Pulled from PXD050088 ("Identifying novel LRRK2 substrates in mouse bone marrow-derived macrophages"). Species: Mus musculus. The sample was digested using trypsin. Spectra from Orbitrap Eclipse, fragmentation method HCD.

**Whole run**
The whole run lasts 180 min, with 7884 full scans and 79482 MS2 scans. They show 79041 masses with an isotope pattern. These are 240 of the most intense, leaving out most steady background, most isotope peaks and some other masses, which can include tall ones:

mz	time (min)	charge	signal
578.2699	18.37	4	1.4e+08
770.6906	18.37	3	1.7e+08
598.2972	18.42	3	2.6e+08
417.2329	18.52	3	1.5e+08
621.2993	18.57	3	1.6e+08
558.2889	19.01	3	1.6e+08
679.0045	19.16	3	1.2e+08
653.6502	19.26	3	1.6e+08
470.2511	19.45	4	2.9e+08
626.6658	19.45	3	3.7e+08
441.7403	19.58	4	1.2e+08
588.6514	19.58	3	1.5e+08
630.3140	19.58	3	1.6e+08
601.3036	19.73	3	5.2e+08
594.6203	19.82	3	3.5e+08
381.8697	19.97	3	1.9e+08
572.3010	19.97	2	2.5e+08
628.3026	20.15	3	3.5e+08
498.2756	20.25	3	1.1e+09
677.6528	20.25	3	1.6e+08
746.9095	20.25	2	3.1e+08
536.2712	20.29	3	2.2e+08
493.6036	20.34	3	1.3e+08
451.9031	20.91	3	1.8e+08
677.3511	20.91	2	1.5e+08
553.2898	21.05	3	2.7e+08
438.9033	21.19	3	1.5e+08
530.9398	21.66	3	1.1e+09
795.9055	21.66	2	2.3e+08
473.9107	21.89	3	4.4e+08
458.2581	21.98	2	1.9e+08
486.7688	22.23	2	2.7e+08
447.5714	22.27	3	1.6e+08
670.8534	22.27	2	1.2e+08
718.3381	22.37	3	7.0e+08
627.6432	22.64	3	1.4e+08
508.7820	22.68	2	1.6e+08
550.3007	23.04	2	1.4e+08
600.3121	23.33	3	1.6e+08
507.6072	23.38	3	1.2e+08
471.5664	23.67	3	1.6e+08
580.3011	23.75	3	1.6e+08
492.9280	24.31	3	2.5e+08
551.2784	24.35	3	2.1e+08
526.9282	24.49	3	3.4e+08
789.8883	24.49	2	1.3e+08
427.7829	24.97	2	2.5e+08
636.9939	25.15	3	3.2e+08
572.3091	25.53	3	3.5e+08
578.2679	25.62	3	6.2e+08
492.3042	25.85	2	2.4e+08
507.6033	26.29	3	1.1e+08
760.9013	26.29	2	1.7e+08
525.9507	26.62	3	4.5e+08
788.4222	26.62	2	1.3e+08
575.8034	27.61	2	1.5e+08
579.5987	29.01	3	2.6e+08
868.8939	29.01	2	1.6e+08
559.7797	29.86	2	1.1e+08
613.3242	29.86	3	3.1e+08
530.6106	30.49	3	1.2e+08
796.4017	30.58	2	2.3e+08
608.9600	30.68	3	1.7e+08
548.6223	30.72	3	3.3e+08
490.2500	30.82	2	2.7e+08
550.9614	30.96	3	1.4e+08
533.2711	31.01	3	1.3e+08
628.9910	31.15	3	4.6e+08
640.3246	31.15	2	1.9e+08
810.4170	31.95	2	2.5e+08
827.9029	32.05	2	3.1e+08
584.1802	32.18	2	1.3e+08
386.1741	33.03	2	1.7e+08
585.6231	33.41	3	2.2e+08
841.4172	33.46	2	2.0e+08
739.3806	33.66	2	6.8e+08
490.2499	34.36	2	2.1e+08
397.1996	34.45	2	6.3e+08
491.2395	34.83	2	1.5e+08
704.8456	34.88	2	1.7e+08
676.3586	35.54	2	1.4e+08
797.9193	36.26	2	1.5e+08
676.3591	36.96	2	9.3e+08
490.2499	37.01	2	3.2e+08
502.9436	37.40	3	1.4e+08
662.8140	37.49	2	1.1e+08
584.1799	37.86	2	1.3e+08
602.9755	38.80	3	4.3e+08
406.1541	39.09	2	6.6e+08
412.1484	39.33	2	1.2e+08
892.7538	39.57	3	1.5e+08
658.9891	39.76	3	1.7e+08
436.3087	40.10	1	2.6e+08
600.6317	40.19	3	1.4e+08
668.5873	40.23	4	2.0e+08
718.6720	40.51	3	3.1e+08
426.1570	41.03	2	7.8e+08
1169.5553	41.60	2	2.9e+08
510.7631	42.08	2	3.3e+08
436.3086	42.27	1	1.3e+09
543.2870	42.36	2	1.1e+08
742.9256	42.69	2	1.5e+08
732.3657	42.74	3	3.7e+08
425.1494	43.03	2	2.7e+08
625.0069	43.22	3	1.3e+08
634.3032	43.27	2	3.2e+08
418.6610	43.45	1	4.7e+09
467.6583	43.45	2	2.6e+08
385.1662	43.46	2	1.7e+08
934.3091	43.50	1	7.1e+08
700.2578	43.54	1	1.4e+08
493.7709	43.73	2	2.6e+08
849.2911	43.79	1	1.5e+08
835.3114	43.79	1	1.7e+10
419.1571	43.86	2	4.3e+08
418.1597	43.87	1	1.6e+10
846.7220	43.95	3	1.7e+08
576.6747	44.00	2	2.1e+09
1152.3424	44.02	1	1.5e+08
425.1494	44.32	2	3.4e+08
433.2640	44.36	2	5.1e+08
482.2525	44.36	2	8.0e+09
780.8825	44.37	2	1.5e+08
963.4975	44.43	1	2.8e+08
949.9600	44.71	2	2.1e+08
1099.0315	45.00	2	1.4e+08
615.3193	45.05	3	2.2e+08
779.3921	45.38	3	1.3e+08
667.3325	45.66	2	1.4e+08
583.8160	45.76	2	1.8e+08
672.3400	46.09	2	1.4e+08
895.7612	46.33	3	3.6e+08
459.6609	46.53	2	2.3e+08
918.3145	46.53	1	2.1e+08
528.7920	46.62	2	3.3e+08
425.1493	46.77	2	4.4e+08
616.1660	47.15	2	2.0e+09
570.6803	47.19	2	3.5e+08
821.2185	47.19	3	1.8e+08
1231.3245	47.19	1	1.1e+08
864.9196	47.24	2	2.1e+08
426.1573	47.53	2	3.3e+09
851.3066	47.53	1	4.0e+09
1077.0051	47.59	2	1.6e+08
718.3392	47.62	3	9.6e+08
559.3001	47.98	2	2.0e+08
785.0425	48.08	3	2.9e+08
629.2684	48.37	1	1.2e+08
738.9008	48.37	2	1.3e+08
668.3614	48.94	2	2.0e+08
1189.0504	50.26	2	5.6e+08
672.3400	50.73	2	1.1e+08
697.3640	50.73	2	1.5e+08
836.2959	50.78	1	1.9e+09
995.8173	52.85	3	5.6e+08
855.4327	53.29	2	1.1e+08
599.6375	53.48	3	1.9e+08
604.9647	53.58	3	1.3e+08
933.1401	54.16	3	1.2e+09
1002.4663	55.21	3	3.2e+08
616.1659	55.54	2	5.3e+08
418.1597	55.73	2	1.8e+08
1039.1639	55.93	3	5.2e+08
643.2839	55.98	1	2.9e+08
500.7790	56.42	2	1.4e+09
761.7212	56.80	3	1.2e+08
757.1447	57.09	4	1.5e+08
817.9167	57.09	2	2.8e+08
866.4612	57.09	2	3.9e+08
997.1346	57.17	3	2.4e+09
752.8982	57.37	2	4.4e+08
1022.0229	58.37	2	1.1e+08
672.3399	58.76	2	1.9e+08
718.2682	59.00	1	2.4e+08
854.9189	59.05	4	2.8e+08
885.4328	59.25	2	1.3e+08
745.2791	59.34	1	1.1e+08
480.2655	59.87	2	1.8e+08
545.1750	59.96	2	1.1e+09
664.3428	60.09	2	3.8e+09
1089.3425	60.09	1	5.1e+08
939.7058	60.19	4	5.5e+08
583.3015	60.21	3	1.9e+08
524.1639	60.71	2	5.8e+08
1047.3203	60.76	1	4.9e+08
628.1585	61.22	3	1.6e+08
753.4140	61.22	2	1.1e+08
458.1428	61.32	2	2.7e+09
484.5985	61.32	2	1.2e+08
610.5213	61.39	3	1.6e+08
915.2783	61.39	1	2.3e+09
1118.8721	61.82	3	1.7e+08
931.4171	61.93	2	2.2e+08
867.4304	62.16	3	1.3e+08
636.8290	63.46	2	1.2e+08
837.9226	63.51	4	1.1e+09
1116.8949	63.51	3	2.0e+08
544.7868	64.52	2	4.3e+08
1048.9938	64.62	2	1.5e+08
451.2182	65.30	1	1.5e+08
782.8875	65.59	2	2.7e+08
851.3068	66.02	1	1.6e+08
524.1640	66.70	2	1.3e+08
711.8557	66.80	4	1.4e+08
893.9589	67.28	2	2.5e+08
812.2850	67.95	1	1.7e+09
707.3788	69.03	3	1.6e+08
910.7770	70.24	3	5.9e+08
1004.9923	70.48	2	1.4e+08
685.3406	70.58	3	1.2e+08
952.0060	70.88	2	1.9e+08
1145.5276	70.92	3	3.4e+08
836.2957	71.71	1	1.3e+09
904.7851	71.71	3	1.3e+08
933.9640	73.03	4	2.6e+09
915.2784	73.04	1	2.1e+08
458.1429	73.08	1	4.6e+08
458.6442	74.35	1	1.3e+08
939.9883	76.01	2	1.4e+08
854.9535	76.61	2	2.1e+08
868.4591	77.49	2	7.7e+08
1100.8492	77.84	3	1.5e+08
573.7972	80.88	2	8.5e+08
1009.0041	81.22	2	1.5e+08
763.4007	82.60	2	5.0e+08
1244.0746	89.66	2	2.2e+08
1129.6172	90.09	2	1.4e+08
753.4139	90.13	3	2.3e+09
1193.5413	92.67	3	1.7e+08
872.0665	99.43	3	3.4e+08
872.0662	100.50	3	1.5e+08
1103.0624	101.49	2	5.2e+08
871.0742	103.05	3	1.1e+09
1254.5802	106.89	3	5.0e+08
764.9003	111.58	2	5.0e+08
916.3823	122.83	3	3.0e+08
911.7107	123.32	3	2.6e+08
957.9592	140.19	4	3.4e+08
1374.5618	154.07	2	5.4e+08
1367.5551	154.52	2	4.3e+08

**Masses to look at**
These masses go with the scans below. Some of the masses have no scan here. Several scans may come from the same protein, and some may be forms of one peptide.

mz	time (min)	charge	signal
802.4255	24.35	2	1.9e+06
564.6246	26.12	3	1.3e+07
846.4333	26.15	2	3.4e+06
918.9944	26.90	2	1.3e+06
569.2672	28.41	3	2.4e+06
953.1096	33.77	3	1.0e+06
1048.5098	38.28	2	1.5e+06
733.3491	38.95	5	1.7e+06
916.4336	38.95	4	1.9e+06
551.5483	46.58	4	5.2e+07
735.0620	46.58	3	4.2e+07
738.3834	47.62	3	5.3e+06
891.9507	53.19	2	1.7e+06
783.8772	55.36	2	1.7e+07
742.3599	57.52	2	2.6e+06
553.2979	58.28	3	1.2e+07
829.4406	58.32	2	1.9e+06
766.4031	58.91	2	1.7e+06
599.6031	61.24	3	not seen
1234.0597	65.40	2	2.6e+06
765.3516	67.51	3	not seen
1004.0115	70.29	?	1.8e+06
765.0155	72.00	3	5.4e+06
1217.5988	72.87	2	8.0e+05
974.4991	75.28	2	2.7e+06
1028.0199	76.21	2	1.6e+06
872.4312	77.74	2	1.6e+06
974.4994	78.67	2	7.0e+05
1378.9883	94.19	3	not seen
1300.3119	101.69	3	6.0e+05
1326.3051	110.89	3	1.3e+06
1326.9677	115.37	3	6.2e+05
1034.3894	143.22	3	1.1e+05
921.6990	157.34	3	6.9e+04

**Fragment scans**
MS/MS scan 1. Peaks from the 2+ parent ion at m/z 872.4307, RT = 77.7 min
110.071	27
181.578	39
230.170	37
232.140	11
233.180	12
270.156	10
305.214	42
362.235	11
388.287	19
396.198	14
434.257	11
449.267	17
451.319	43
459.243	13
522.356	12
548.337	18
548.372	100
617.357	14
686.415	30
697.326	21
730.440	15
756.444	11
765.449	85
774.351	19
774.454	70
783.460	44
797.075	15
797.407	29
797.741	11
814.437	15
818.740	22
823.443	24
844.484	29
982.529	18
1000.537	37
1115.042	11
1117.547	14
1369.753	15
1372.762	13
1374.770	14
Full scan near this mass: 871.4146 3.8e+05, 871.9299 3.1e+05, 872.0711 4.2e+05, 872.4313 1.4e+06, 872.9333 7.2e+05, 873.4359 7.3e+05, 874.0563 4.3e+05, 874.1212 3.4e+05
Ions assigned: 451.319 y(1) +K[+304.2071], 548.372 y(2) +P, 362.235 b(1) +[+304.2071]-G, 449.267 b(2) +S, 548.337 b(3) +V, 617.357 b(4)-H3PO4, 697.326 b(4)-H2O, 730.440 b(5)-H3PO4, 844.484 b(6)-H3PO4, 823.443 prec-H3PO4(2+), 305.214 whole tag
Proposed peptide: [+304.2071]-GSVS[+79.9663]LNSS[+79.9663]PK[+304.2071]
Estimated confidence: probable, 85%
Competing matches: [+304.2071]-GSVS[+79.9663]LNS[+79.9663]SPK[+304.2071] - outside chance, 10%
The site of the modification is ambiguous.
From: Mitogen-activated protein kinase kinase kinase 20 (Map3k20, Q9ESL4)

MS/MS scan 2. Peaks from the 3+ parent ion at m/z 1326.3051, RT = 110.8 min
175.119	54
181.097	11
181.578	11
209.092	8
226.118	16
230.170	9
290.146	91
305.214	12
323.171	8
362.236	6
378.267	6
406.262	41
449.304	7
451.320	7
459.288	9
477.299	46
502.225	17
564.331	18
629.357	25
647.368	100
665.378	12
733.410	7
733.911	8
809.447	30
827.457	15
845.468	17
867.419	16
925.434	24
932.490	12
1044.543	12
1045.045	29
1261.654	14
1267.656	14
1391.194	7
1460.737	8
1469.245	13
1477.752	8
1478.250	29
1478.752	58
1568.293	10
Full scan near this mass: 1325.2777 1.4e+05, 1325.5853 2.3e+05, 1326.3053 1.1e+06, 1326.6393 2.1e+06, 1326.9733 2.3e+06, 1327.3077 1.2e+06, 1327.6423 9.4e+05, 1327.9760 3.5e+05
Ions assigned: 175.119 y(1) +R, 290.146 y(2) +D, 502.225 y(4) +PD, 733.410 y(13)(2+), 1044.543 y(19)(2+), 406.262 b(1) +[+304.2071]-T, 477.299 b(2) +A, 564.331 b(3) +S, 665.378 b(4) +T, 459.288 b(2)-H2O, 647.368 b(4)-H2O, 845.468 b(6)-H3PO4, 925.434 b(6)-H2O, 378.267 a(1), 449.304 a(2), 226.118 int. PQ, 323.171 int. PPQ, 305.214 whole tag, 733.911 y(13)(2+) M+1
Proposed peptide: [+304.2071]-TASTPT[+79.9663]PPQTGGS[+79.9663]LEPQPNGESPQVAVIIRPDDR
Estimated confidence: uncertain, 40%
Competing matches: [+304.2071]-TASTPT[+79.9663]PPQT[+79.9663]GGSLEPQPNGESPQVAVIIRPDDR - outside chance, 20%; [+304.2071]-TAST[+79.9663]PT[+79.9663]PPQTGGSLEPQPNGESPQVAVIIRPDDR - outside chance, 10%; [+304.2071]-TAST[+79.9663]PTPPQTGGS[+79.9663]LEPQPNGESPQVAVIIRPDDR - outside chance, 10%; anything else - outside chance, 20%
The site of the modification is ambiguous.
From: Eukaryotic translation initiation factor 4 gamma 1 (Eif4g1, Q6NZJ6), if the peptide is right

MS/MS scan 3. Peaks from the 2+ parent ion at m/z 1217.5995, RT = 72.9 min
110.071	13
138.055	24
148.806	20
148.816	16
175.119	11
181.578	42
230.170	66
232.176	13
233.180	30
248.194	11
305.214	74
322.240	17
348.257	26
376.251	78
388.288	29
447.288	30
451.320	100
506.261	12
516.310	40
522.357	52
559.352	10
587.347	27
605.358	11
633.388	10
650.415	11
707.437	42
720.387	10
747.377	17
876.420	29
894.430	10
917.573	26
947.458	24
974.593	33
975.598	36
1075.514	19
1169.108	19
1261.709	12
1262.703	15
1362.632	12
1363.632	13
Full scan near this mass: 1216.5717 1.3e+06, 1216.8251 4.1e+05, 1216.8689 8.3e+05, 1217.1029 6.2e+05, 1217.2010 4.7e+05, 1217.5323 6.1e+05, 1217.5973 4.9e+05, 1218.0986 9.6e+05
Ions assigned: 451.320 y(1) +K[+304.2071], 522.357 y(2) +A, 650.415 y(3) +Q, 707.437 y(4) +G, 917.573 y(6) +PL, 974.593 y(7) +G, 1261.709 y(10) +GTE, 376.251 b(1) +[+304.2071]-A, 447.288 b(2) +A, 633.388 y(3)-NH3, 516.310 b(3)-H3PO4, 587.347 b(4)-H3PO4, 747.377 b(5)-H3PO4, 876.420 b(6)-H3PO4, 947.458 b(7)-H3PO4, 1075.514 b(8)-H3PO4, 1362.632 b(11)-H3PO4, 348.257 a(1), 305.214 whole tag, 975.598 y(7) M+1, 1262.703 y(10) M+1, 1363.632 b(11)-H3PO4 M+1
Proposed peptide: [+304.2071]-AAS[+79.9663]AC[+57.0215]EAQGTEGPLGQAK[+304.2071]
Estimated confidence: secure, 99%
From: Unconventional myosin-IXa (Myo9a, Q8C170)

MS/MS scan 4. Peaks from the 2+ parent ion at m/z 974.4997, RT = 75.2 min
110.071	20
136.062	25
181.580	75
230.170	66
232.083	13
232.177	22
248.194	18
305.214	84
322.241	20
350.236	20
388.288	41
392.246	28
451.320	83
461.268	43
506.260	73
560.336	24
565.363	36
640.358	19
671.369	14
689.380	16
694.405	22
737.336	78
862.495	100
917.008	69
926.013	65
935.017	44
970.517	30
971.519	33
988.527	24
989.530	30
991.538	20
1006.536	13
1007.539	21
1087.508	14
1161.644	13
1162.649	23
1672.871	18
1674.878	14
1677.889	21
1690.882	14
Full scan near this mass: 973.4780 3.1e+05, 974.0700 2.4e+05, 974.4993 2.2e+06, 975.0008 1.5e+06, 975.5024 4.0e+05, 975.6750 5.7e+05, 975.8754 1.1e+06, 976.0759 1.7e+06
Ions assigned: 451.320 y(1) +K[+304.2071], 565.363 y(2) +N, 694.405 y(3) +E, 862.495 y(5) +PA, 991.538 y(6) +E, 1161.644 y(8) +GL, 392.246 b(1) +[+304.2071]-S, 461.268 b(2)-H3PO4, 560.336 b(3)-H3PO4, 689.380 b(4)-H3PO4, 988.527 b(7)-H3PO4, 305.214 whole tag
Proposed peptide: [+304.2071]-SS[+79.9663]VEGLEPAENK[+304.2071]
Estimated confidence: secure, 98%
From: Signal recognition particle 14 kDa protein (Srp14, P16254)

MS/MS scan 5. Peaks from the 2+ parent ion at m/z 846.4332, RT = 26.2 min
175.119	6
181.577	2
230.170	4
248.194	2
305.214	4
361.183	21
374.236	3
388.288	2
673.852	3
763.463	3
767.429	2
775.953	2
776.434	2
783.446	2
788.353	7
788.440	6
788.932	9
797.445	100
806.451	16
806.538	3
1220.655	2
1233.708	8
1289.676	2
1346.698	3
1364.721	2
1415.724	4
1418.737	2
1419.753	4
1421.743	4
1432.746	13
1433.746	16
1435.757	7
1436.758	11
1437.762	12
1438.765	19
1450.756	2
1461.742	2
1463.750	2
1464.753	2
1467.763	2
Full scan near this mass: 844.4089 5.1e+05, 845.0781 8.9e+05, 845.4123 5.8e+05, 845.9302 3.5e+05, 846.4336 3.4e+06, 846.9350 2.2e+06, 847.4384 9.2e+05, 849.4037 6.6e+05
Ions assigned: 175.119 y(1) +R, 361.183 y(3) +GE, 788.353 y(8), 1220.655 y(9) +K[+304.2071], 806.538 b(2)-H3PO4, 1233.708 b(7)-H3PO4, 1419.753 b(9)-H3PO4, 797.445 prec-H3PO4(2+), 305.214 whole tag
Proposed peptide: [+304.2071]-S[+79.9663]K[+304.2071]PAGSDGER
Estimated confidence: probable, 90%
From: Heterogeneous nuclear ribonucleoprotein U-like protein 2 (Hnrnpul2, Q00PI9)

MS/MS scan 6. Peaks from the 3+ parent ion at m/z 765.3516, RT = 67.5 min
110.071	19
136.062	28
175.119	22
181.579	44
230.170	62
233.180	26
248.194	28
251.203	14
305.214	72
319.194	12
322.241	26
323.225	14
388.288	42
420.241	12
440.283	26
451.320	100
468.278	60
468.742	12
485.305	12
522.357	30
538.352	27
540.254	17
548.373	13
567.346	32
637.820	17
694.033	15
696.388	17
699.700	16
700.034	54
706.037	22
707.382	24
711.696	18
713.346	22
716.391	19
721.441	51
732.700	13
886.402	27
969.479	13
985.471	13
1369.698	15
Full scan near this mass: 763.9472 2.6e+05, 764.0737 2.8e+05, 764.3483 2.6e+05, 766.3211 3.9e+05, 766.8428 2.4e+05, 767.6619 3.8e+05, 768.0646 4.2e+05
Ions assigned: 175.119 y(1) +R, 886.402 y(8), 985.471 y(9) +V, 713.346 b(4), 110.071 imm(H), 305.214 whole tag
Proposed peptide: [+304.2071]-SSSM[+15.9949]S[+79.9663]SIDLVSASDDVHR as its M+1 isotope
Estimated confidence: outside chance, 25%
Competing matches: [+304.2071]-SSSM[+15.9949]SS[+79.9663]IDLVSASDDVHR as its M+1 isotope - outside chance, 20%; anything else - uncertain, 55%
The site of the modification is ambiguous.
From: Ceramide transfer protein (Cert1, Q9EQG9), if the peptide is right

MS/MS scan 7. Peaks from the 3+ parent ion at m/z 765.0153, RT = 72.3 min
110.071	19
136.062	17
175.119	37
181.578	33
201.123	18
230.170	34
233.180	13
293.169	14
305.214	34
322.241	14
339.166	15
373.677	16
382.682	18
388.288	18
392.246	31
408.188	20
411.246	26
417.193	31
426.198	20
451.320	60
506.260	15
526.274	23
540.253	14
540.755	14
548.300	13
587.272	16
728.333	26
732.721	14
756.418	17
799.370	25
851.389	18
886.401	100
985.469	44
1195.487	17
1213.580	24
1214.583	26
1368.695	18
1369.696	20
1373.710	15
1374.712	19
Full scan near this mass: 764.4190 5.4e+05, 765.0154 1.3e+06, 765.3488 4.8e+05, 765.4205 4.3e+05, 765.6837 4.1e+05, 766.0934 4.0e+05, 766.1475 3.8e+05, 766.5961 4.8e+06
Ions assigned: 175.119 y(1) +R, 411.246 y(3) +VH, 526.274 y(4) +D, 728.333 y(6) +SD, 799.370 y(7) +A, 886.401 y(8) +S, 985.469 y(9) +V, 1213.580 y(11) +DL, 392.246 b(1) +[+304.2071]-S, 1195.487 b(8), 548.300 b(3)-H3PO4, 110.071 imm(H), 305.214 whole tag, 1214.583 y(11) M+1
Proposed peptide: [+304.2071]-SSS[+79.9663]M[+15.9949]SSIDLVSASDDVHR
Estimated confidence: uncertain, 40%
Competing matches: [+304.2071]-SS[+79.9663]SM[+15.9949]SSIDLVSASDDVHR - outside chance, 25%; [+304.2071]-SSSM[+15.9949]S[+79.9663]SIDLVSASDDVHR - outside chance, 20%; [+304.2071]-SSSM[+15.9949]SS[+79.9663]IDLVSASDDVHR - outside chance, 10%
The site of the modification is ambiguous.
From: Ceramide transfer protein (Cert1, Q9EQG9)

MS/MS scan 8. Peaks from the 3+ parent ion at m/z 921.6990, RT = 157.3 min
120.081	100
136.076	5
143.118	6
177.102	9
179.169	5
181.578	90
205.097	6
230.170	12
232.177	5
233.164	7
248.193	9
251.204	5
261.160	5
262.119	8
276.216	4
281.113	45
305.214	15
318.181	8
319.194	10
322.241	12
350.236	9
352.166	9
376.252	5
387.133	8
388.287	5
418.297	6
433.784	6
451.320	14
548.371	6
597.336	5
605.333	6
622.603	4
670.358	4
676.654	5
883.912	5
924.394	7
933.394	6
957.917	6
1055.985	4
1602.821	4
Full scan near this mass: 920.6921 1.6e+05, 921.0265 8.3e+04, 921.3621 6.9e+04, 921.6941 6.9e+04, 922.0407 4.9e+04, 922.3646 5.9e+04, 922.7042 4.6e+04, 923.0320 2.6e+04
Ions assigned: none
Proposed peptide: unassigned

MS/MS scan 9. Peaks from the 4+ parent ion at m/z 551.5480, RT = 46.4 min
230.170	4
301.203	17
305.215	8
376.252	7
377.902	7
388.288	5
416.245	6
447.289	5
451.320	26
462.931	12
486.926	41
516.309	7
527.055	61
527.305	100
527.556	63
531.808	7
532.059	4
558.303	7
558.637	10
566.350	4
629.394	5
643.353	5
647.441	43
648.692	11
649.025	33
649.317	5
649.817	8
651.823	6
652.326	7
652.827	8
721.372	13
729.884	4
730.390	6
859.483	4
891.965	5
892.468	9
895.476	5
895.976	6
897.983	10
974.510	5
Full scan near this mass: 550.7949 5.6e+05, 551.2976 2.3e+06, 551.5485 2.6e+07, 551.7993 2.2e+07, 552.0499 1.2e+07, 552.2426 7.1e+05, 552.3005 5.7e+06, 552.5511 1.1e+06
Ions assigned: 451.320 y(1) +K[+304.2071], 647.441 y(3) +PV, 566.350 y(7)(2+), 377.902 y(7)(3+), 416.245 y(8)(3+) +D, 376.252 b(1) +[+304.2071]-A, 447.289 b(2) +A, 730.390 y(10)-NH3(2+), 516.309 b(3)-H3PO4, 629.394 b(4)-H3PO4, 859.483 b(6)-H3PO4, 974.510 b(7)-H3PO4, 729.884 b(11)-H3PO4(2+), 527.055 prec-H3PO4(4+), 305.215 whole tag, 527.305 prec-H3PO4(4+) M+1, 527.556 prec-H3PO4(4+) M+2
Proposed peptide: [+304.2071]-AAS[+79.9663]LTEDRGRDPVK[+304.2071]
Estimated confidence: probable, 95%
Competing matches: [+304.2071]-AASLT[+79.9663]EDRGRDPVK[+304.2071] - outside chance, 5%
The site of the modification is ambiguous.
From: Eukaryotic translation initiation factor 4 gamma 1 (Eif4g1, Q6NZJ6)

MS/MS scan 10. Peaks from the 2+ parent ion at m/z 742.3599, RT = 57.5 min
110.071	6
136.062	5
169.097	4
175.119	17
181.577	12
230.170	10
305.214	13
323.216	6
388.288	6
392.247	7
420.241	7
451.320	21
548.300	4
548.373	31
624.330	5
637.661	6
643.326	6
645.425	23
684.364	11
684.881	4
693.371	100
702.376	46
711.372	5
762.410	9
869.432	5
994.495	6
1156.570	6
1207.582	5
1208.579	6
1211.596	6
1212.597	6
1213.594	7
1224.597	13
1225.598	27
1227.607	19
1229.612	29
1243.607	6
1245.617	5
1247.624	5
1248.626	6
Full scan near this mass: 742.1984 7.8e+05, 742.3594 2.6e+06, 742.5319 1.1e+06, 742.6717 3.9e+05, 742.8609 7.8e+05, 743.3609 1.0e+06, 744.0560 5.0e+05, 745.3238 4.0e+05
Ions assigned: 175.119 y(1) +R, 762.410 y(8), 392.247 b(1) +[+304.2071]-S, 994.495 y(10)-H3PO4, 624.330 b(3)-H3PO4, 711.372 b(4)-H3PO4, 869.432 b(6)-H3PO4, 693.371 prec-H3PO4(2+), 305.214 whole tag
Proposed peptide: [+304.2071]-SYS[+79.9663]SASLASAR
Estimated confidence: probable, 95%
From: UPF0688 protein C1orf174 homolog (Q80WR5)

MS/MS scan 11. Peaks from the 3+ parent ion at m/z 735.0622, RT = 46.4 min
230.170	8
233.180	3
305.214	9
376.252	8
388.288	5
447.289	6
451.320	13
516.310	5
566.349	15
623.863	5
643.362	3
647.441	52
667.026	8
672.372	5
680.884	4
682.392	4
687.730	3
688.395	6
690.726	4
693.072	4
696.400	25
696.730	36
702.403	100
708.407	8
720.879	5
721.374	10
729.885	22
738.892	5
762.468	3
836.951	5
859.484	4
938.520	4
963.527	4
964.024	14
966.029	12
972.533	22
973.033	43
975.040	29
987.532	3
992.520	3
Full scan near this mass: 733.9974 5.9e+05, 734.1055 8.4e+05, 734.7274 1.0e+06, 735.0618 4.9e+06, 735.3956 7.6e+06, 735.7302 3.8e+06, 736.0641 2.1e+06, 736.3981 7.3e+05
The same neutral mass as scan 9, at another charge and at about the same time. Shared peaks include scan 9's b(1), b(2), y(1), y(3) and y(7)(2+).
Ions assigned: 451.320 y(1) +K[+304.2071], 647.441 y(3) +PV, 762.468 y(4) +D, 566.349 y(7)(2+) +RGR, 623.863 y(8)(2+) +D, 376.252 b(1) +[+304.2071]-A, 447.289 b(2) +A, 516.310 b(3)-H3PO4, 859.484 b(6)-H3PO4, 672.372 b(10)-H3PO4(2+), 729.885 b(11)-H3PO4(2+), 702.403 prec-H3PO4(3+), 305.214 whole tag
Proposed peptide: [+304.2071]-AAS[+79.9663]LTEDRGRDPVK[+304.2071]
Estimated confidence: probable, 95%
Competing matches: [+304.2071]-AASLT[+79.9663]EDRGRDPVK[+304.2071] - outside chance, 5%
The site of the modification is ambiguous.
From: Eukaryotic translation initiation factor 4 gamma 1 (Eif4g1, Q6NZJ6)

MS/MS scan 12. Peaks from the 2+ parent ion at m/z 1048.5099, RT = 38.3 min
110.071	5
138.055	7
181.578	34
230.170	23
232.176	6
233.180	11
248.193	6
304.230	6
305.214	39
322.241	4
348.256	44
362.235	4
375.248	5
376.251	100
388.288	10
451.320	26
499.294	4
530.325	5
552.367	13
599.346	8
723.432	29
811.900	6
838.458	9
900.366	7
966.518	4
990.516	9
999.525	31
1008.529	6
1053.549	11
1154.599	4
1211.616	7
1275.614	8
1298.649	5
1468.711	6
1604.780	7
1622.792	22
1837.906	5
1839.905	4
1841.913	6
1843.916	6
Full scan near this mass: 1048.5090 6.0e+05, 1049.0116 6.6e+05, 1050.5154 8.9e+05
Ions assigned: 451.320 y(1) +K[+304.2071], 552.367 y(2) +T, 723.432 y(4) +GN, 838.458 y(5) +D, 966.518 y(6) +Q, 1053.549 y(7) +S, 1154.599 y(8) +T, 1211.616 y(9) +G, 1298.649 y(10) +S, 376.251 b(1) +[+304.2071]-A, 530.325 b(3) +PG, 1468.711 y(12)-H3PO4, 1622.792 y(14)-H3PO4, 811.900 y(14)-H3PO4(2+), 599.346 b(4)-H3PO4, 1275.614 b(11)-H3PO4, 348.256 a(1), 999.525 prec-H3PO4(2+), 305.214 whole tag
Proposed peptide: [+304.2071]-APGS[+79.9663]TSGTSQDGNTK[+304.2071]
Estimated confidence: probable, 85%
Competing matches: [+304.2071]-APGST[+79.9663]SGTSQDGNTK[+304.2071] - outside chance, 15%
The site of the modification is ambiguous.
From: Triple functional domain protein (Trio, Q0KL02)

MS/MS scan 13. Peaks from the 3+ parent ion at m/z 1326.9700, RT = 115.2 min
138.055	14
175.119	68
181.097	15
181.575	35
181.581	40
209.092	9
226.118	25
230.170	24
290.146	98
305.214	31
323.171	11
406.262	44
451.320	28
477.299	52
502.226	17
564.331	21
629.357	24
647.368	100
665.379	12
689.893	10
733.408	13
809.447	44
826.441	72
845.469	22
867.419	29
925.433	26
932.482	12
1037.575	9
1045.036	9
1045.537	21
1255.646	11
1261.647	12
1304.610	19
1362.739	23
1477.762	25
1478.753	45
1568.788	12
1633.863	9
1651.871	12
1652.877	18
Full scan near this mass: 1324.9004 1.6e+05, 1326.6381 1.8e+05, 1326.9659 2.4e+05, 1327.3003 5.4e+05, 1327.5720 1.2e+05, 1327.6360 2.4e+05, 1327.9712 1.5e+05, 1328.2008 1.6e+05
Ions assigned: 175.119 y(1) +R, 290.146 y(2) +D, 502.226 y(4) +PD, 689.893 y(12)(2+), 733.408 y(13)(2+) +S, 1651.871 y(15) +GE, 826.441 y(15)(2+), 932.482 y(17)(2+) +PN[+0.9840], 1045.036 y(19)(2+) +PQ, 406.262 b(1) +[+304.2071]-T, 477.299 b(2) +A, 564.331 b(3) +S, 665.379 b(4) +T, 1037.575 y(9)-NH3, 1633.863 y(15)-H2O, 647.368 b(4)-H2O, 845.469 b(6)-H3PO4, 925.433 b(6)-H2O, 226.118 int. PQ, 323.171 int. PPQ, 305.214 whole tag, 1045.537 y(19)(2+) M+1, 1652.877 y(15) M+1
Proposed peptide: [+304.2071]-TASTPT[+79.9663]PPQT[+79.9663]GGSLEPQPN[+0.9840]GESPQVAVIIRPDDR as its M+1 isotope
Estimated confidence: probable, 90%
From: Eukaryotic translation initiation factor 4 gamma 1 (Eif4g1, Q6NZJ6)

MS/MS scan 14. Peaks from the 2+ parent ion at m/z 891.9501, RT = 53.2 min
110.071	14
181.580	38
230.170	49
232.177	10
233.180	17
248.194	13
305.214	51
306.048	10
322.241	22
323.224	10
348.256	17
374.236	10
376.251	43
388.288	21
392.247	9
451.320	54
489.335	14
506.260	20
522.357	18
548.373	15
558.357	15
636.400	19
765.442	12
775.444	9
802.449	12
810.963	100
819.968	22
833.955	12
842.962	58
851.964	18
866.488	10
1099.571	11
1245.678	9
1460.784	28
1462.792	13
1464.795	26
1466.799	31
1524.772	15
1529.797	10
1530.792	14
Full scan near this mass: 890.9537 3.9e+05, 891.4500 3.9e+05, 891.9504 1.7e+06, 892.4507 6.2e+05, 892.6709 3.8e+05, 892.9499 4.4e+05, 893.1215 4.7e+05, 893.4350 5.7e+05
Ions assigned: 451.320 y(1) +K[+304.2071], 522.357 y(2) +A, 636.400 y(3) +N, 765.442 y(4) +E, 866.488 y(5) +T, 376.251 b(1) +[+304.2071]-A, 489.335 b(2) +L, 558.357 b(3)-H3PO4, 348.256 a(1), 842.962 prec-H3PO4(2+), 305.214 whole tag
Proposed peptide: [+304.2071]-ALS[+79.9663]M[+15.9949]NTENAK[+304.2071]
Estimated confidence: secure, 99%
From: Sodium bicarbonate cotransporter 3 (Slc4a7, Q8BTY2)

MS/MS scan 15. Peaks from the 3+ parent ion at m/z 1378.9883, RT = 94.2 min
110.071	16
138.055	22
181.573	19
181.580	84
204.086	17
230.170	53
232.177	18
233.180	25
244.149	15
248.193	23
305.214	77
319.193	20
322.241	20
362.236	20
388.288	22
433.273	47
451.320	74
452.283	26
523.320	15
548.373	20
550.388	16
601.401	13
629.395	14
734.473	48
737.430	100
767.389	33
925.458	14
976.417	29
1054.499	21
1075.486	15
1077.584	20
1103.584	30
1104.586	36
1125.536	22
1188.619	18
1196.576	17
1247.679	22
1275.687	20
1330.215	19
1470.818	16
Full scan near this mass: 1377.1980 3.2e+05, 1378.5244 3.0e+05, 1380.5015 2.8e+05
Ions assigned: 451.320 y(1) +K[+304.2071], 550.388 y(2) +V, 734.473 y(4) +PS, 1247.679 y(9), 452.283 b(1) +[+304.2071]-F, 523.320 b(2) +A, 767.389 b(4) +ED, 925.458 b(6) +SA, 1054.499 b(7) +E, 1125.536 b(8) +A, 1196.576 b(9) +A, 305.214 whole tag
Proposed peptide: [+304.2071]-FAEDSAEAAVSVPESREPPQGC[+57.0215]ST[+79.9663]PASEEPSVK[+304.2071] as its M+1 isotope
Estimated confidence: uncertain, 40%
Competing matches: [+304.2071]-FAEDSAEAAVSVPESREPPQGC[+57.0215]S[+79.9663]TPASEEPSVK[+304.2071] as its M+1 isotope - outside chance, 20%; [+304.2071]-FAEDSAEAAVS[+79.9663]VPESREPPQGC[+57.0215]STPASEEPSVK[+304.2071] as its M+1 isotope - outside chance, 15%; [+304.2071]-FAEDSAEAAVSVPES[+79.9663]REPPQGC[+57.0215]STPASEEPSVK[+304.2071] as its M+1 isotope - outside chance, 15%
The site of the modification is ambiguous.
From: UPF0688 protein C1orf174 homolog (Q80WR5)

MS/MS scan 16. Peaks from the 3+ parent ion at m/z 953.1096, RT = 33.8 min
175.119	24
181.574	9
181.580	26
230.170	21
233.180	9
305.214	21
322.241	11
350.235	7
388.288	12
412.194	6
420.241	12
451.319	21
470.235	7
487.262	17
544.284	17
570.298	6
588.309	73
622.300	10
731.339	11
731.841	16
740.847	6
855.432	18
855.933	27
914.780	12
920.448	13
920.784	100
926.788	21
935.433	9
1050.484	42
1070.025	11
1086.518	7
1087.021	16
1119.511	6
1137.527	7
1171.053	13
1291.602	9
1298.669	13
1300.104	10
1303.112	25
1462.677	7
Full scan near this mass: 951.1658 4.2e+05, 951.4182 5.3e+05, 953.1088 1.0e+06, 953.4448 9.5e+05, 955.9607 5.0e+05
Ions assigned: 175.119 y(1) +R, 487.262 y(4) +PSQ, 588.309 y(5) +T, 1050.484 y(9), 420.241 b(1) +[+304.2071]-D, 622.300 b(3) +SD, 1298.669 b(6) +K[+304.2071]ED, 470.235 y(4)-NH3, 570.298 y(5)-H2O, 1119.511 y(10)-H3PO4, 731.339 y(13)-H3PO4(2+), 855.432 b(10)-H3PO4(2+), 1086.518 b(14)-H3PO4(2+), 920.448 prec-H3PO4(3+), 305.214 whole tag, 731.841 y(13)-H3PO4(2+) M+1, 855.933 b(10)-H3PO4(2+) M+1, 1087.021 b(14)-H3PO4(2+) M+1
Proposed peptide: [+304.2071]-DSDK[+304.2071]EDGRES[+79.9663]PSYDTPSQR
Estimated confidence: probable, 90%
From: Sodium bicarbonate cotransporter 3 (Slc4a7, Q8BTY2)

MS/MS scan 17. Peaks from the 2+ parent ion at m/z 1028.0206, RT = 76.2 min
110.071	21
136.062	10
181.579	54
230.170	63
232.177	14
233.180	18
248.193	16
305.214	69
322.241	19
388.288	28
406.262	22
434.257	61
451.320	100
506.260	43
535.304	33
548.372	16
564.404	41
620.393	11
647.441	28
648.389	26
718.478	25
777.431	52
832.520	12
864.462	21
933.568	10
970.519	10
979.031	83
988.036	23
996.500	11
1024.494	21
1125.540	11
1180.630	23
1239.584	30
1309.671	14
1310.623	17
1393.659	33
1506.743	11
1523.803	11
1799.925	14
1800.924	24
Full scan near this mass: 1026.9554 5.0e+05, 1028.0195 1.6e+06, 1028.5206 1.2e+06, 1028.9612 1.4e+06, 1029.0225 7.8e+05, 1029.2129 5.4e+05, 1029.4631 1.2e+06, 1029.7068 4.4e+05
Ions assigned: 451.320 y(1) +K[+304.2071], 564.404 y(2) +L, 434.257 b(1) +[+304.2071]-E, 535.304 b(2) +T, 648.389 b(3) +L, 777.431 b(4) +E, 864.462 b(5) +S, 1024.494 b(6) +C[+57.0215], 1125.540 b(7) +T, 1239.584 b(8) +N, 1310.623 b(9) +A, 647.441 y(3)-H3PO4, 718.478 y(4)-H3PO4, 832.520 y(5)-H3PO4, 933.568 y(6)-H3PO4, 1180.630 y(8)-H3PO4, 1309.671 y(9)-H3PO4, 1523.803 y(11)-H3PO4, 1393.659 b(10)-H3PO4, 1506.743 b(11)-H3PO4, 406.262 a(1), 620.393 a(3), 996.500 a(6), 979.031 prec-H3PO4(2+), 305.214 whole tag
Proposed peptide: [+304.2071]-ETLESC[+57.0215]TNAT[+79.9663]LK[+304.2071]
Estimated confidence: secure, 99%
From: Cationic amino acid transporter 2 (Slc7a2, P18581)

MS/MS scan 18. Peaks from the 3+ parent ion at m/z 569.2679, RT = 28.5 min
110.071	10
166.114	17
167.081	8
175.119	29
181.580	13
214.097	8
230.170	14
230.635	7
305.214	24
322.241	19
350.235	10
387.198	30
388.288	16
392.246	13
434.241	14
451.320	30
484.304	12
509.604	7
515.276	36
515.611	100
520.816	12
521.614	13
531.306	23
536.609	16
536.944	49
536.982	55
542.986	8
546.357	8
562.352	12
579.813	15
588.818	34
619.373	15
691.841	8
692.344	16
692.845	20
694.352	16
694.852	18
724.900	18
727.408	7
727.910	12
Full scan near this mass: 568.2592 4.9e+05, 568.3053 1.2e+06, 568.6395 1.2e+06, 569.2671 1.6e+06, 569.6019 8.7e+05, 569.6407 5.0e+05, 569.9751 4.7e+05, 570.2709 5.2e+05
Ions assigned: 175.119 y(1) +R, 166.114 y(2)(2+) +R, 230.635 y(3)(2+) +E, 387.198 y(6)(2+) +PSE, 392.246 b(1) +[+304.2071]-S, 562.352 b(3) +LG, 619.373 b(4) +G, 536.609 prec-H3PO4(3+), 305.214 whole tag
Proposed peptide: [+304.2071]-SLGGM[+15.9949]S[+79.9663]PSEERR
Estimated confidence: probable, 95%
From: Unconventional myosin-IXa (Myo9a, Q8C170)

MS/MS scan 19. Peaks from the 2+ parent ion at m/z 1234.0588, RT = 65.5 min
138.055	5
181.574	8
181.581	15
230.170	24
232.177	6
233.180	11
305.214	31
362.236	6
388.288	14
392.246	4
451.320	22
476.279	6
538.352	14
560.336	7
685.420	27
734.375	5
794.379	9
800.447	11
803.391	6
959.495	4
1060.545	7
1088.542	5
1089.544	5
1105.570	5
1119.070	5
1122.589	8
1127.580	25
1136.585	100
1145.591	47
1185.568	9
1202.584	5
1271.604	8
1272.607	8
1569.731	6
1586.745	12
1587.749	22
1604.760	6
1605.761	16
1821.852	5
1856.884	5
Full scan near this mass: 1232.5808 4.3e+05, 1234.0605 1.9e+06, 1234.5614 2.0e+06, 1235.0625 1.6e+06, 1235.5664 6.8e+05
Ions assigned: 451.320 y(1) +K[+304.2071], 538.352 y(2) +S, 685.420 y(3) +F, 800.447 y(4) +D, 362.236 b(1) +[+304.2071]-G, 476.279 b(2) +N, 734.375 b(6), 803.391 b(7)-H3PO4, 959.495 b(8)-H3PO4, 1088.542 b(9)-H3PO4, 1202.584 b(10)-H3PO4, 305.214 whole tag, 1089.544 b(9)-H3PO4 M+1
Proposed peptide: [+304.2071]-GNGSGGS[+79.9663]RENS[+79.9663]TVDFSK[+304.2071]
Estimated confidence: uncertain, 55%
Competing matches: [+304.2071]-GNGSGGS[+79.9663]RENST[+79.9663]VDFSK[+304.2071] - outside chance, 30%; anything else - outside chance, 15%
The site of the modification is ambiguous.
From: Sodium bicarbonate cotransporter 3 (Slc4a7, Q8BTY2)

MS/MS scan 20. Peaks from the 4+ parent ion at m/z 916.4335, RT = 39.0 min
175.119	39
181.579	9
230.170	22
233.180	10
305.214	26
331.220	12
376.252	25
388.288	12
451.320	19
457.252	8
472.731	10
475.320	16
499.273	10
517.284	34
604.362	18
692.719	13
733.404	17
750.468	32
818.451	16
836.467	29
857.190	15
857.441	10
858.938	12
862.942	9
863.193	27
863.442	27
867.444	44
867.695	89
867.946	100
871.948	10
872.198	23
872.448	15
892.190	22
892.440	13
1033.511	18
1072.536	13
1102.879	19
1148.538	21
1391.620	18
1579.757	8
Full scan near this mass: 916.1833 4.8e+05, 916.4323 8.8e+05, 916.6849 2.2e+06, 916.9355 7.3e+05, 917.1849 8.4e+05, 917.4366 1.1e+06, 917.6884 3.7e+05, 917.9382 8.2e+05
Ions assigned: 175.119 y(1) +R, 331.220 y(2) +R, 517.284 y(4) +GE, 472.731 y(9)(2+), 376.252 b(1) +[+304.2071]-A, 475.320 b(2) +V, 604.362 b(3) +E, 733.404 b(4) +E, 1033.511 b(7) +QGD, 1148.538 b(8) +D, 1391.620 b(10) +QD, 499.273 y(4)-H2O, 305.214 whole tag
Proposed peptide: [+304.2071]-AVEEQGDDQDS[+79.9663]EK[+304.2071]S[+79.9663]K[+304.2071]PAGSDGERR
Estimated confidence: favoured, 75%
Competing matches: [+304.2071]-AVEEQGDDQDSEK[+304.2071]S[+79.9663]K[+304.2071]PAGS[+79.9663]DGERR - outside chance, 10%; [+304.2071]-AVEEQGDDQDS[+79.9663]EK[+304.2071]SK[+304.2071]PAGS[+79.9663]DGERR - outside chance, 5%
The site of the modification is ambiguous.
From: Heterogeneous nuclear ribonucleoprotein U-like protein 2 (Hnrnpul2, Q00PI9)

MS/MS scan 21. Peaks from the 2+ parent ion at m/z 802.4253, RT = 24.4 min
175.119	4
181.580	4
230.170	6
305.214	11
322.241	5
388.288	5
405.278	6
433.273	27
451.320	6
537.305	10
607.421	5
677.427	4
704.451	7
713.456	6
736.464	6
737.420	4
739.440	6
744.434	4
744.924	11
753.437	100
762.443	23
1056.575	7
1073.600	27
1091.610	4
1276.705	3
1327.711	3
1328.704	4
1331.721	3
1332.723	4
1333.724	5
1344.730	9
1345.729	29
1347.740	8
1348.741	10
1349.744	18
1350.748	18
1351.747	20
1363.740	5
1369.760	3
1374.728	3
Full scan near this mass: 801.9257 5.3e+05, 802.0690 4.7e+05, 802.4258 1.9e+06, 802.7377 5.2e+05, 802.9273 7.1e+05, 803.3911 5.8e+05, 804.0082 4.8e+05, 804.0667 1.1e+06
Ions assigned: 451.320 y(1) +K[+304.2071], 607.421 y(2) +R, 736.464 y(3) +E, 433.273 b(1) +[+304.2071]-Q, 1073.600 y(7)-H3PO4, 537.305 y(7)-H3PO4(2+), 405.278 a(1), 753.437 prec-H3PO4(2+), 305.214 whole tag
Proposed peptide: [+304.2071]-QPGNS[+79.9663]ERK[+304.2071]
Estimated confidence: secure, 99%
From: Ubiquitin carboxyl-terminal hydrolase MINDY-2 (Mindy2, Q6PDI6)

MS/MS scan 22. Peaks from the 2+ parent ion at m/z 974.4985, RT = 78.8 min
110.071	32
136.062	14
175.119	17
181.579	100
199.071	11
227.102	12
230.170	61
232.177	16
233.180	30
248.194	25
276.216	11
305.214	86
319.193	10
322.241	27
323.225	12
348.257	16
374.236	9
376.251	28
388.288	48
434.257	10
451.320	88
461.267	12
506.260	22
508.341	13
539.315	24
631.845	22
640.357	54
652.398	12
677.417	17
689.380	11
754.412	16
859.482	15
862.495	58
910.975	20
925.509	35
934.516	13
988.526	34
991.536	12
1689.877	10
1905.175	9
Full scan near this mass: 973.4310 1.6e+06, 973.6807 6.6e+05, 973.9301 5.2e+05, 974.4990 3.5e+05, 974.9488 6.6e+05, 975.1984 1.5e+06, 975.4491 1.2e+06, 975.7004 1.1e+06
Same precursor as scan 4, but 4 min later. A modification may sit on another residue here, which would move the fragments between the two sites. Shared peaks include scan 4's y(1), y(5) and y(6).
Ions assigned: 451.320 y(1) +K[+304.2071], 862.495 y(5), 991.536 y(6) +E, 461.267 b(2)-H3PO4, 689.380 b(4)-H3PO4, 859.482 b(6)-H3PO4, 988.526 b(7)-H3PO4, 925.509 prec-H3PO4(2+), 305.214 whole tag
Proposed peptide: [+304.2071]-S[+79.9663]SVEGLEPAENK[+304.2071]
Estimated confidence: favoured, 80%
Competing matches: [+304.2071]-SS[+79.9663]VEGLEPAENK[+304.2071] - outside chance, 10%
The site of the modification is ambiguous.
From: Signal recognition particle 14 kDa protein (Srp14, P16254)

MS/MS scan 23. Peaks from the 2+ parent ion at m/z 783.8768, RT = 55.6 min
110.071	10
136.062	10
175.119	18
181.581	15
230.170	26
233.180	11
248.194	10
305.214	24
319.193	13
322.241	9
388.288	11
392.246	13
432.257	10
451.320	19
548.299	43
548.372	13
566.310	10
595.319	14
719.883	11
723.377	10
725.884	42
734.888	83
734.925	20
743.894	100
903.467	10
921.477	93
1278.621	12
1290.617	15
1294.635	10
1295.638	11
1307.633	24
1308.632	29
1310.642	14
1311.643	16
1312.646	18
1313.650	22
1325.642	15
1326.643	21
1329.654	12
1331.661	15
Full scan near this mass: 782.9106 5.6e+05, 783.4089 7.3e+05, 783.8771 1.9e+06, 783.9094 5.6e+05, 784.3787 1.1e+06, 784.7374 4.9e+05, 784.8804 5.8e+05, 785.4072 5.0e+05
Ions assigned: 175.119 y(1) +R, 432.257 y(4) +GLS, 595.319 y(5) +Y, 723.377 y(6) +Q, 921.477 y(8) +PT, 392.246 b(1) +[+304.2071]-S, 903.467 y(8)-H2O, 548.299 b(3)-H3PO4, 734.888 prec-H3PO4(2+), 305.214 whole tag
Proposed peptide: [+304.2071]-SSS[+79.9663]PTQYGLSR
Estimated confidence: probable, 90%
Competing matches: [+304.2071]-SS[+79.9663]SPTQYGLSR - outside chance, 5%
The site of the modification is ambiguous.
From: Mitogen-activated protein kinase kinase kinase 20 (Map3k20, Q9ESL4)

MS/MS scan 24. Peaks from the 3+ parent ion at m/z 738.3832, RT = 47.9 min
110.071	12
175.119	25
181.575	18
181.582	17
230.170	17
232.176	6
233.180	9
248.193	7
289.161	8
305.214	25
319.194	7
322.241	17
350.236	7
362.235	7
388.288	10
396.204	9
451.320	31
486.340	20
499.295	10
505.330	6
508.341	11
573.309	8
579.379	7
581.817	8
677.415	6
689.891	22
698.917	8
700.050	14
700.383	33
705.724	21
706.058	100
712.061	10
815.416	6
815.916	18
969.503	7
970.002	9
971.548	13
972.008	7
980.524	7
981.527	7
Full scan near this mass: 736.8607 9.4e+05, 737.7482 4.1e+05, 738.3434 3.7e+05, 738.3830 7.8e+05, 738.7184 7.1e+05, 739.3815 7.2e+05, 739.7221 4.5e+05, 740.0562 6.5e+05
Ions assigned: 175.119 y(1) +R, 486.340 y(4) +VIV, 971.548 y(8), 362.235 b(1) +[+304.2071]-G, 815.416 b(12)-H3PO4(2+), 705.724 prec-H3PO4(3+), 305.214 whole tag
Proposed peptide: [+304.2071]-GRRQSGT[+79.9663]DLQEDVIVR
Estimated confidence: uncertain, 45%
Competing matches: [+304.2071]-GRRQS[+79.9663]GTDLQEDVIVR - uncertain, 45%
The site of the modification is ambiguous.
From: Unconventional myosin-IXa (Myo9a, Q8C170)

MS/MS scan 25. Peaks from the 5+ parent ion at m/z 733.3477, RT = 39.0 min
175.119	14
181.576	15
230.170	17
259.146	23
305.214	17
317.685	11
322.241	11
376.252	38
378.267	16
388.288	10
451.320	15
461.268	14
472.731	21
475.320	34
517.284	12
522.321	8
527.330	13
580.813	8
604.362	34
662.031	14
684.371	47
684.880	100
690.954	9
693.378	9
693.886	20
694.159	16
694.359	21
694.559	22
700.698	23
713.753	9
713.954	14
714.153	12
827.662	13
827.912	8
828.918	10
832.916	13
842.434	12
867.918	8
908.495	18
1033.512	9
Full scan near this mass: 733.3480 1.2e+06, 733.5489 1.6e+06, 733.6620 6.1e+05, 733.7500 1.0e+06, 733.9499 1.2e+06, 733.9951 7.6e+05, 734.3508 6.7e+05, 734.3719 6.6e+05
Ions assigned: 175.119 y(1) +R, 517.284 y(4) +GER, 259.146 y(4)(2+), 472.731 y(9)(2+), 376.252 b(1) +[+304.2071]-A, 475.320 b(2) +V, 604.362 b(3) +E, 1033.512 b(7), 713.753 prec-H3PO4(5+), 305.214 whole tag, 713.954 prec-H3PO4(5+) M+1, 714.153 prec-H3PO4(5+) M+2
Proposed peptide: [+304.2071]-AVEEQGDDQDS[+79.9663]EK[+304.2071]S[+79.9663]K[+304.2071]PAGSDGERR
Estimated confidence: favoured, 65%
Competing matches: [+304.2071]-AVEEQGDDQDS[+79.9663]EK[+304.2071]SK[+304.2071]PAGS[+79.9663]DGERR - outside chance, 10%; [+304.2071]-AVEEQGDDQDSEK[+304.2071]S[+79.9663]K[+304.2071]PAGS[+79.9663]DGERR - outside chance, 10%
The site of the modification is ambiguous.
From: Heterogeneous nuclear ribonucleoprotein U-like protein 2 (Hnrnpul2, Q00PI9)

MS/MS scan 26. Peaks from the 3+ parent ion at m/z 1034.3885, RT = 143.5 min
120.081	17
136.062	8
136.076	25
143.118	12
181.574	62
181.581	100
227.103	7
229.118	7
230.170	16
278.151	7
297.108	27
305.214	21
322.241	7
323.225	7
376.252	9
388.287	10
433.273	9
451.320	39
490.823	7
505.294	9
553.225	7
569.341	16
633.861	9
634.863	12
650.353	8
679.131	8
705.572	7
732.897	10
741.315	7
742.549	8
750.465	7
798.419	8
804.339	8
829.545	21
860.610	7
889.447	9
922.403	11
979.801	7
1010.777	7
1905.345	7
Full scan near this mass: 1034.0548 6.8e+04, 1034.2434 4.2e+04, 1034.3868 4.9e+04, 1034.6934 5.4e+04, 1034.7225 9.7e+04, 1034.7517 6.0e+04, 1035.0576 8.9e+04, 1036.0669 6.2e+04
Ions assigned: 979.801 y(14)(2+), 376.252 b(1) +[+304.2071]-A, 433.273 b(2) +G, 136.076 imm(Y), 305.214 whole tag
Proposed peptide: [+304.2071]-AGQPIY[+79.9663]EC[+57.0215]NSRC[+57.0215]C[+57.0215]C[+57.0215]GY[+79.9663]DC[+57.0215]PNR
Estimated confidence: outside chance, 25%
Competing matches: anything else - favoured, 75%
From: Histone-lysine N-methyltransferase SUV39H1 (Suv39h1, O54864), if the peptide is right

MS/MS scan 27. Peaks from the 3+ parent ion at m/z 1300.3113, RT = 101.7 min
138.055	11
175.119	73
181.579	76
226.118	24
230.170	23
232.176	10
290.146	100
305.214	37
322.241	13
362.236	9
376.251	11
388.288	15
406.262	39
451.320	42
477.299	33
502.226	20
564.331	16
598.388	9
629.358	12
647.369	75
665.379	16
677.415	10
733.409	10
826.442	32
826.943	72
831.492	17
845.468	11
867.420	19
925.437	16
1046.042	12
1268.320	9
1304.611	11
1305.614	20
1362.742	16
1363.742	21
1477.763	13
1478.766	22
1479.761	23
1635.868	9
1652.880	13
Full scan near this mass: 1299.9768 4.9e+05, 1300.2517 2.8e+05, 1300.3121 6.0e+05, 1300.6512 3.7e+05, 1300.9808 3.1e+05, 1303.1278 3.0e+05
Ions assigned: 175.119 y(1) +R, 290.146 y(2) +D, 502.226 y(4) +PD, 733.409 y(13)(2+), 826.442 y(15)(2+) +GE, 406.262 b(1) +[+304.2071]-T, 477.299 b(2) +A, 564.331 b(3) +S, 647.369 b(4)-H3PO4, 845.468 b(6)-H3PO4, 925.437 b(6)-H2O, 226.118 int. PQ, 305.214 whole tag, 826.943 y(15)(2+) M+1
Proposed peptide: [+304.2071]-TAST[+79.9663]PTPPQTGGSLEPQPN[+0.9840]GESPQVAVIIRPDDR as its M+1 isotope
Estimated confidence: favoured, 75%
Competing matches: [+304.2071]-TASTPT[+79.9663]PPQTGGSLEPQPNGESPQVAVIIRPDDR as its M+2 isotope - outside chance, 10%; anything else - outside chance, 15%
From: Eukaryotic translation initiation factor 4 gamma 1 (Eif4g1, Q6NZJ6)

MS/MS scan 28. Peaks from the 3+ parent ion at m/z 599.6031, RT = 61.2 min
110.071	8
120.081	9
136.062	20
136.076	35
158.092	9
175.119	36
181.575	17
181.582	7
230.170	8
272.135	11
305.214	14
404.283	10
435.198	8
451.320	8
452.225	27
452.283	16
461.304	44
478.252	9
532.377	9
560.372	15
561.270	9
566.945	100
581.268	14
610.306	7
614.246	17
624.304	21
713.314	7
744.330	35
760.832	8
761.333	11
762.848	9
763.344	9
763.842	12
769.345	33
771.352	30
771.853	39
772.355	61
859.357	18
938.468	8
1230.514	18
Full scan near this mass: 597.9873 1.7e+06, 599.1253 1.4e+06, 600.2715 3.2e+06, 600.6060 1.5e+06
Ions assigned: 175.119 y(1) +R, 452.225 y(3) +YN, 581.268 y(4) +E, 744.330 y(5) +Y, 859.357 y(6) +D, 452.283 b(1) +[+304.2071]-F, 158.092 y(1)-NH3, 272.135 y(2)-NH3, 435.198 y(3)-NH3, 478.252 b(5)-H3PO4(2+), 624.304 b(7)-H3PO4(2+), 566.945 prec-H3PO4(3+), 120.081 imm(F), 136.076 imm(Y), 305.214 whole tag
Proposed peptide: [+304.2071]-FYS[+79.9663]RDYEYNR
Estimated confidence: secure, 99%
From: Heterogeneous nuclear ribonucleoprotein U-like protein 2 (Hnrnpul2, Q00PI9)

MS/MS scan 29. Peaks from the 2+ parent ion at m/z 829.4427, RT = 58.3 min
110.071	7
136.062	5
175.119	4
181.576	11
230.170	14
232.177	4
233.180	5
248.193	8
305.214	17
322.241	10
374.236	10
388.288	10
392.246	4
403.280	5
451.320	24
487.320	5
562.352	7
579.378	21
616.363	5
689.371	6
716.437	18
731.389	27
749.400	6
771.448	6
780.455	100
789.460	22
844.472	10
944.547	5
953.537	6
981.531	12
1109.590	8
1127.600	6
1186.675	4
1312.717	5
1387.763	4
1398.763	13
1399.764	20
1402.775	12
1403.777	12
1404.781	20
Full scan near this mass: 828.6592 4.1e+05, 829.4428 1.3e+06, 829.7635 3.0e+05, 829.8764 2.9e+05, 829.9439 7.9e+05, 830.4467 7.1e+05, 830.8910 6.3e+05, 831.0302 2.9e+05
Ions assigned: 451.320 y(1) +K[+304.2071], 579.378 y(2) +Q, 716.437 y(3) +H, 944.547 y(5) +DL, 1186.675 y(7) +LE, 562.352 y(2)-NH3, 487.320 b(2)-H3PO4, 616.363 b(3)-H3PO4, 731.389 b(4)-H3PO4, 844.472 b(5)-H3PO4, 981.531 b(6)-H3PO4, 1109.590 b(7)-H3PO4, 780.455 prec-H3PO4(2+), 110.071 imm(H), 305.214 whole tag
Proposed peptide: [+304.2071]-S[+79.9663]LEDLHQK[+304.2071]
Estimated confidence: secure, 99%
From: Unconventional myosin-IXa (Myo9a, Q8C170)

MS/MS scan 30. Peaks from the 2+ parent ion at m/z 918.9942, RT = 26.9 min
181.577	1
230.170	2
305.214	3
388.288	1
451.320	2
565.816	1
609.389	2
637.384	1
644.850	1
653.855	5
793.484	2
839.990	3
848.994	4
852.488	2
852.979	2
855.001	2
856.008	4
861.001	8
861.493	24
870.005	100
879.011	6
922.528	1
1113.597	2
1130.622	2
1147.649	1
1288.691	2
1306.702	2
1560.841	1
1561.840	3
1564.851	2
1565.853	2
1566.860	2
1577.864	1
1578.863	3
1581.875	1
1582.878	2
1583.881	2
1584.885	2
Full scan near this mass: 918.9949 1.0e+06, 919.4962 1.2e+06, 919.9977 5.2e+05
Ions assigned: 451.320 y(1) +K[+304.2071], 637.384 y(3) +GE, 793.484 y(4) +R, 922.528 y(5) +E, 1147.649 y(7)-H3PO4, 1288.691 b(9)-H3PO4, 644.850 b(9)-H3PO4(2+), 870.005 prec-H3PO4(2+), 305.214 whole tag
Proposed peptide: [+304.2071]-SSLS[+79.9663]RERGEK[+304.2071]
Estimated confidence: uncertain, 60%
Competing matches: [+304.2071]-S[+79.9663]SLSRERGEK[+304.2071] - outside chance, 30%; [+304.2071]-SS[+79.9663]LSRERGEK[+304.2071] - outside chance, 10%
The site of the modification is ambiguous.
From: Eukaryotic translation initiation factor 4 gamma 1 (Eif4g1, Q6NZJ6)

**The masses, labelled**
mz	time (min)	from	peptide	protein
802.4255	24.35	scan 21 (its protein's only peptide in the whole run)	[+304.2071]-QPGNS[+79.9663]ERK[+304.2071]	Mindy2 (rests on one peptide)
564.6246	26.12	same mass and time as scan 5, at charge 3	[+304.2071]-S[+79.9663]K[+304.2071]PAGSDGER	Hnrnpul2
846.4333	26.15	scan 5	[+304.2071]-S[+79.9663]K[+304.2071]PAGSDGER	Hnrnpul2
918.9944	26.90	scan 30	[+304.2071]-SSLS[+79.9663]RERGEK[+304.2071] (site uncertain)	Eif4g1
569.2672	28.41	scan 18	[+304.2071]-SLGGM[+15.9949]S[+79.9663]PSEERR	Myo9a
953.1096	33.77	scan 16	[+304.2071]-DSDK[+304.2071]EDGRES[+79.9663]PSYDTPSQR	Slc4a7
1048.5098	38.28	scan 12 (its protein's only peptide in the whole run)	[+304.2071]-APGS[+79.9663]TSGTSQDGNTK[+304.2071] (site uncertain)	Trio (rests on one peptide)
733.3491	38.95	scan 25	[+304.2071]-AVEEQGDDQDS[+79.9663]EK[+304.2071]S[+79.9663]K[+304.2071]PAGSDGERR (site uncertain)	Hnrnpul2
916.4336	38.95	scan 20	[+304.2071]-AVEEQGDDQDS[+79.9663]EK[+304.2071]S[+79.9663]K[+304.2071]PAGSDGERR (site uncertain)	Hnrnpul2
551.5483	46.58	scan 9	[+304.2071]-AAS[+79.9663]LTEDRGRDPVK[+304.2071] (site uncertain)	Eif4g1
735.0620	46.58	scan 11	[+304.2071]-AAS[+79.9663]LTEDRGRDPVK[+304.2071] (site uncertain)	Eif4g1
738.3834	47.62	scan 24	[+304.2071]-GRRQSGT[+79.9663]DLQEDVIVR (site uncertain)	Myo9a
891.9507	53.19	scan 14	[+304.2071]-ALS[+79.9663]M[+15.9949]NTENAK[+304.2071]	Slc4a7
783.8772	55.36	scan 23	[+304.2071]-SSS[+79.9663]PTQYGLSR (site uncertain)	Map3k20
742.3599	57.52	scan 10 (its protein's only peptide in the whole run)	[+304.2071]-SYS[+79.9663]SASLASAR	UPF0688 protein C1orf174 homolog (Q80WR5) (rests on one peptide)
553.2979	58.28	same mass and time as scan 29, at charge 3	[+304.2071]-S[+79.9663]LEDLHQK[+304.2071]	Myo9a
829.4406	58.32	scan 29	[+304.2071]-S[+79.9663]LEDLHQK[+304.2071]	Myo9a
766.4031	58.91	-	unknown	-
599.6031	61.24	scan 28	[+304.2071]-FYS[+79.9663]RDYEYNR	Hnrnpul2
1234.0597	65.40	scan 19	[+304.2071]-GNGSGGS[+79.9663]RENS[+79.9663]TVDFSK[+304.2071] (site uncertain)	Slc4a7
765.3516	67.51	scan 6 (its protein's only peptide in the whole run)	[+304.2071]-SSSM[+15.9949]S[+79.9663]SIDLVSASDDVHR as its M+1 isotope (only a guess)	Cert1, if the peptide is right (rests on one peptide)
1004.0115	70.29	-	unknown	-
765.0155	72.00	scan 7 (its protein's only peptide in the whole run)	[+304.2071]-SSS[+79.9663]M[+15.9949]SSIDLVSASDDVHR (site uncertain)	Cert1 (rests on one peptide)
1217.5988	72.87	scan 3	[+304.2071]-AAS[+79.9663]AC[+57.0215]EAQGTEGPLGQAK[+304.2071]	Myo9a
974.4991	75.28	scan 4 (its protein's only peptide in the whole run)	[+304.2071]-SS[+79.9663]VEGLEPAENK[+304.2071]	Srp14 (rests on one peptide)
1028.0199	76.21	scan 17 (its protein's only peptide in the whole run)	[+304.2071]-ETLESC[+57.0215]TNAT[+79.9663]LK[+304.2071]	Slc7a2 (rests on one peptide)
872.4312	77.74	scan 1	[+304.2071]-GSVS[+79.9663]LNSS[+79.9663]PK[+304.2071] (site uncertain)	Map3k20
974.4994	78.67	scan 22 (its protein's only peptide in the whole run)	[+304.2071]-S[+79.9663]SVEGLEPAENK[+304.2071] (site uncertain)	Srp14 (rests on one peptide)
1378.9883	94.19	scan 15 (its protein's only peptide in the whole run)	[+304.2071]-FAEDSAEAAVSVPESREPPQGC[+57.0215]ST[+79.9663]PASEEPSVK[+304.2071] as its M+1 isotope (site uncertain)	UPF0688 protein C1orf174 homolog (Q80WR5) (rests on one peptide)
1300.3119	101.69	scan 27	[+304.2071]-TAST[+79.9663]PTPPQTGGSLEPQPN[+0.9840]GESPQVAVIIRPDDR as its M+1 isotope (modification uncertain)	Eif4g1
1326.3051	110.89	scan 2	[+304.2071]-TASTPT[+79.9663]PPQTGGS[+79.9663]LEPQPNGESPQVAVIIRPDDR (only a guess)	Eif4g1, if the peptide is right
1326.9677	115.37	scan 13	[+304.2071]-TASTPT[+79.9663]PPQT[+79.9663]GGSLEPQPN[+0.9840]GESPQVAVIIRPDDR as its M+1 isotope	Eif4g1
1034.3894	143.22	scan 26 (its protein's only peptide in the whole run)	[+304.2071]-AGQPIY[+79.9663]EC[+57.0215]NSRC[+57.0215]C[+57.0215]C[+57.0215]GY[+79.9663]DC[+57.0215]PNR (only a guess)	Suv39h1, if the peptide is right (rests on one peptide)
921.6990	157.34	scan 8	unknown	-

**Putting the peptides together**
- Scans 1 and 23: 2 peptides of Mitogen-activated protein kinase kinase kinase 20 (Map3k20, Q9ESL4). These scans cover residues 636-646 and 684-693 of its 802 residues.
- Scans 3, 18, 24 and 29: 4 peptides of Unconventional myosin-IXa (Myo9a, Q8C170). These scans cover residues 1239-1254, 1259-1266, 1295-1306 and 2456-2473 of its 2542 residues.
- Scans 5, 20, 25 and 28: 3 peptides of Heterogeneous nuclear ribonucleoprotein U-like protein 2 (Hnrnpul2, Q00PI9). These scans cover residues 173-196 and 699-708 of its 745 residues.
- Scans 9, 11, 13, 27 and 30: 3 peptides of Eukaryotic translation initiation factor 4 gamma 1 (Eif4g1, Q6NZJ6). These scans cover residues 209-242, 1146-1155 and 1209-1222 of its 1600 residues. Scan 2 may belong here too.
- Scans 10 and 15: 2 peptides of UPF0688 protein C1orf174 homolog (Q80WR5). These scans cover residues 20-30 and 96-128 of its 230 residues.
- Scans 14, 16 and 19: 3 peptides of Sodium bicarbonate cotransporter 3 (Slc4a7, Q8BTY2). These scans cover residues 80-98, 265-281 and 992-1001 of its 1034 residues.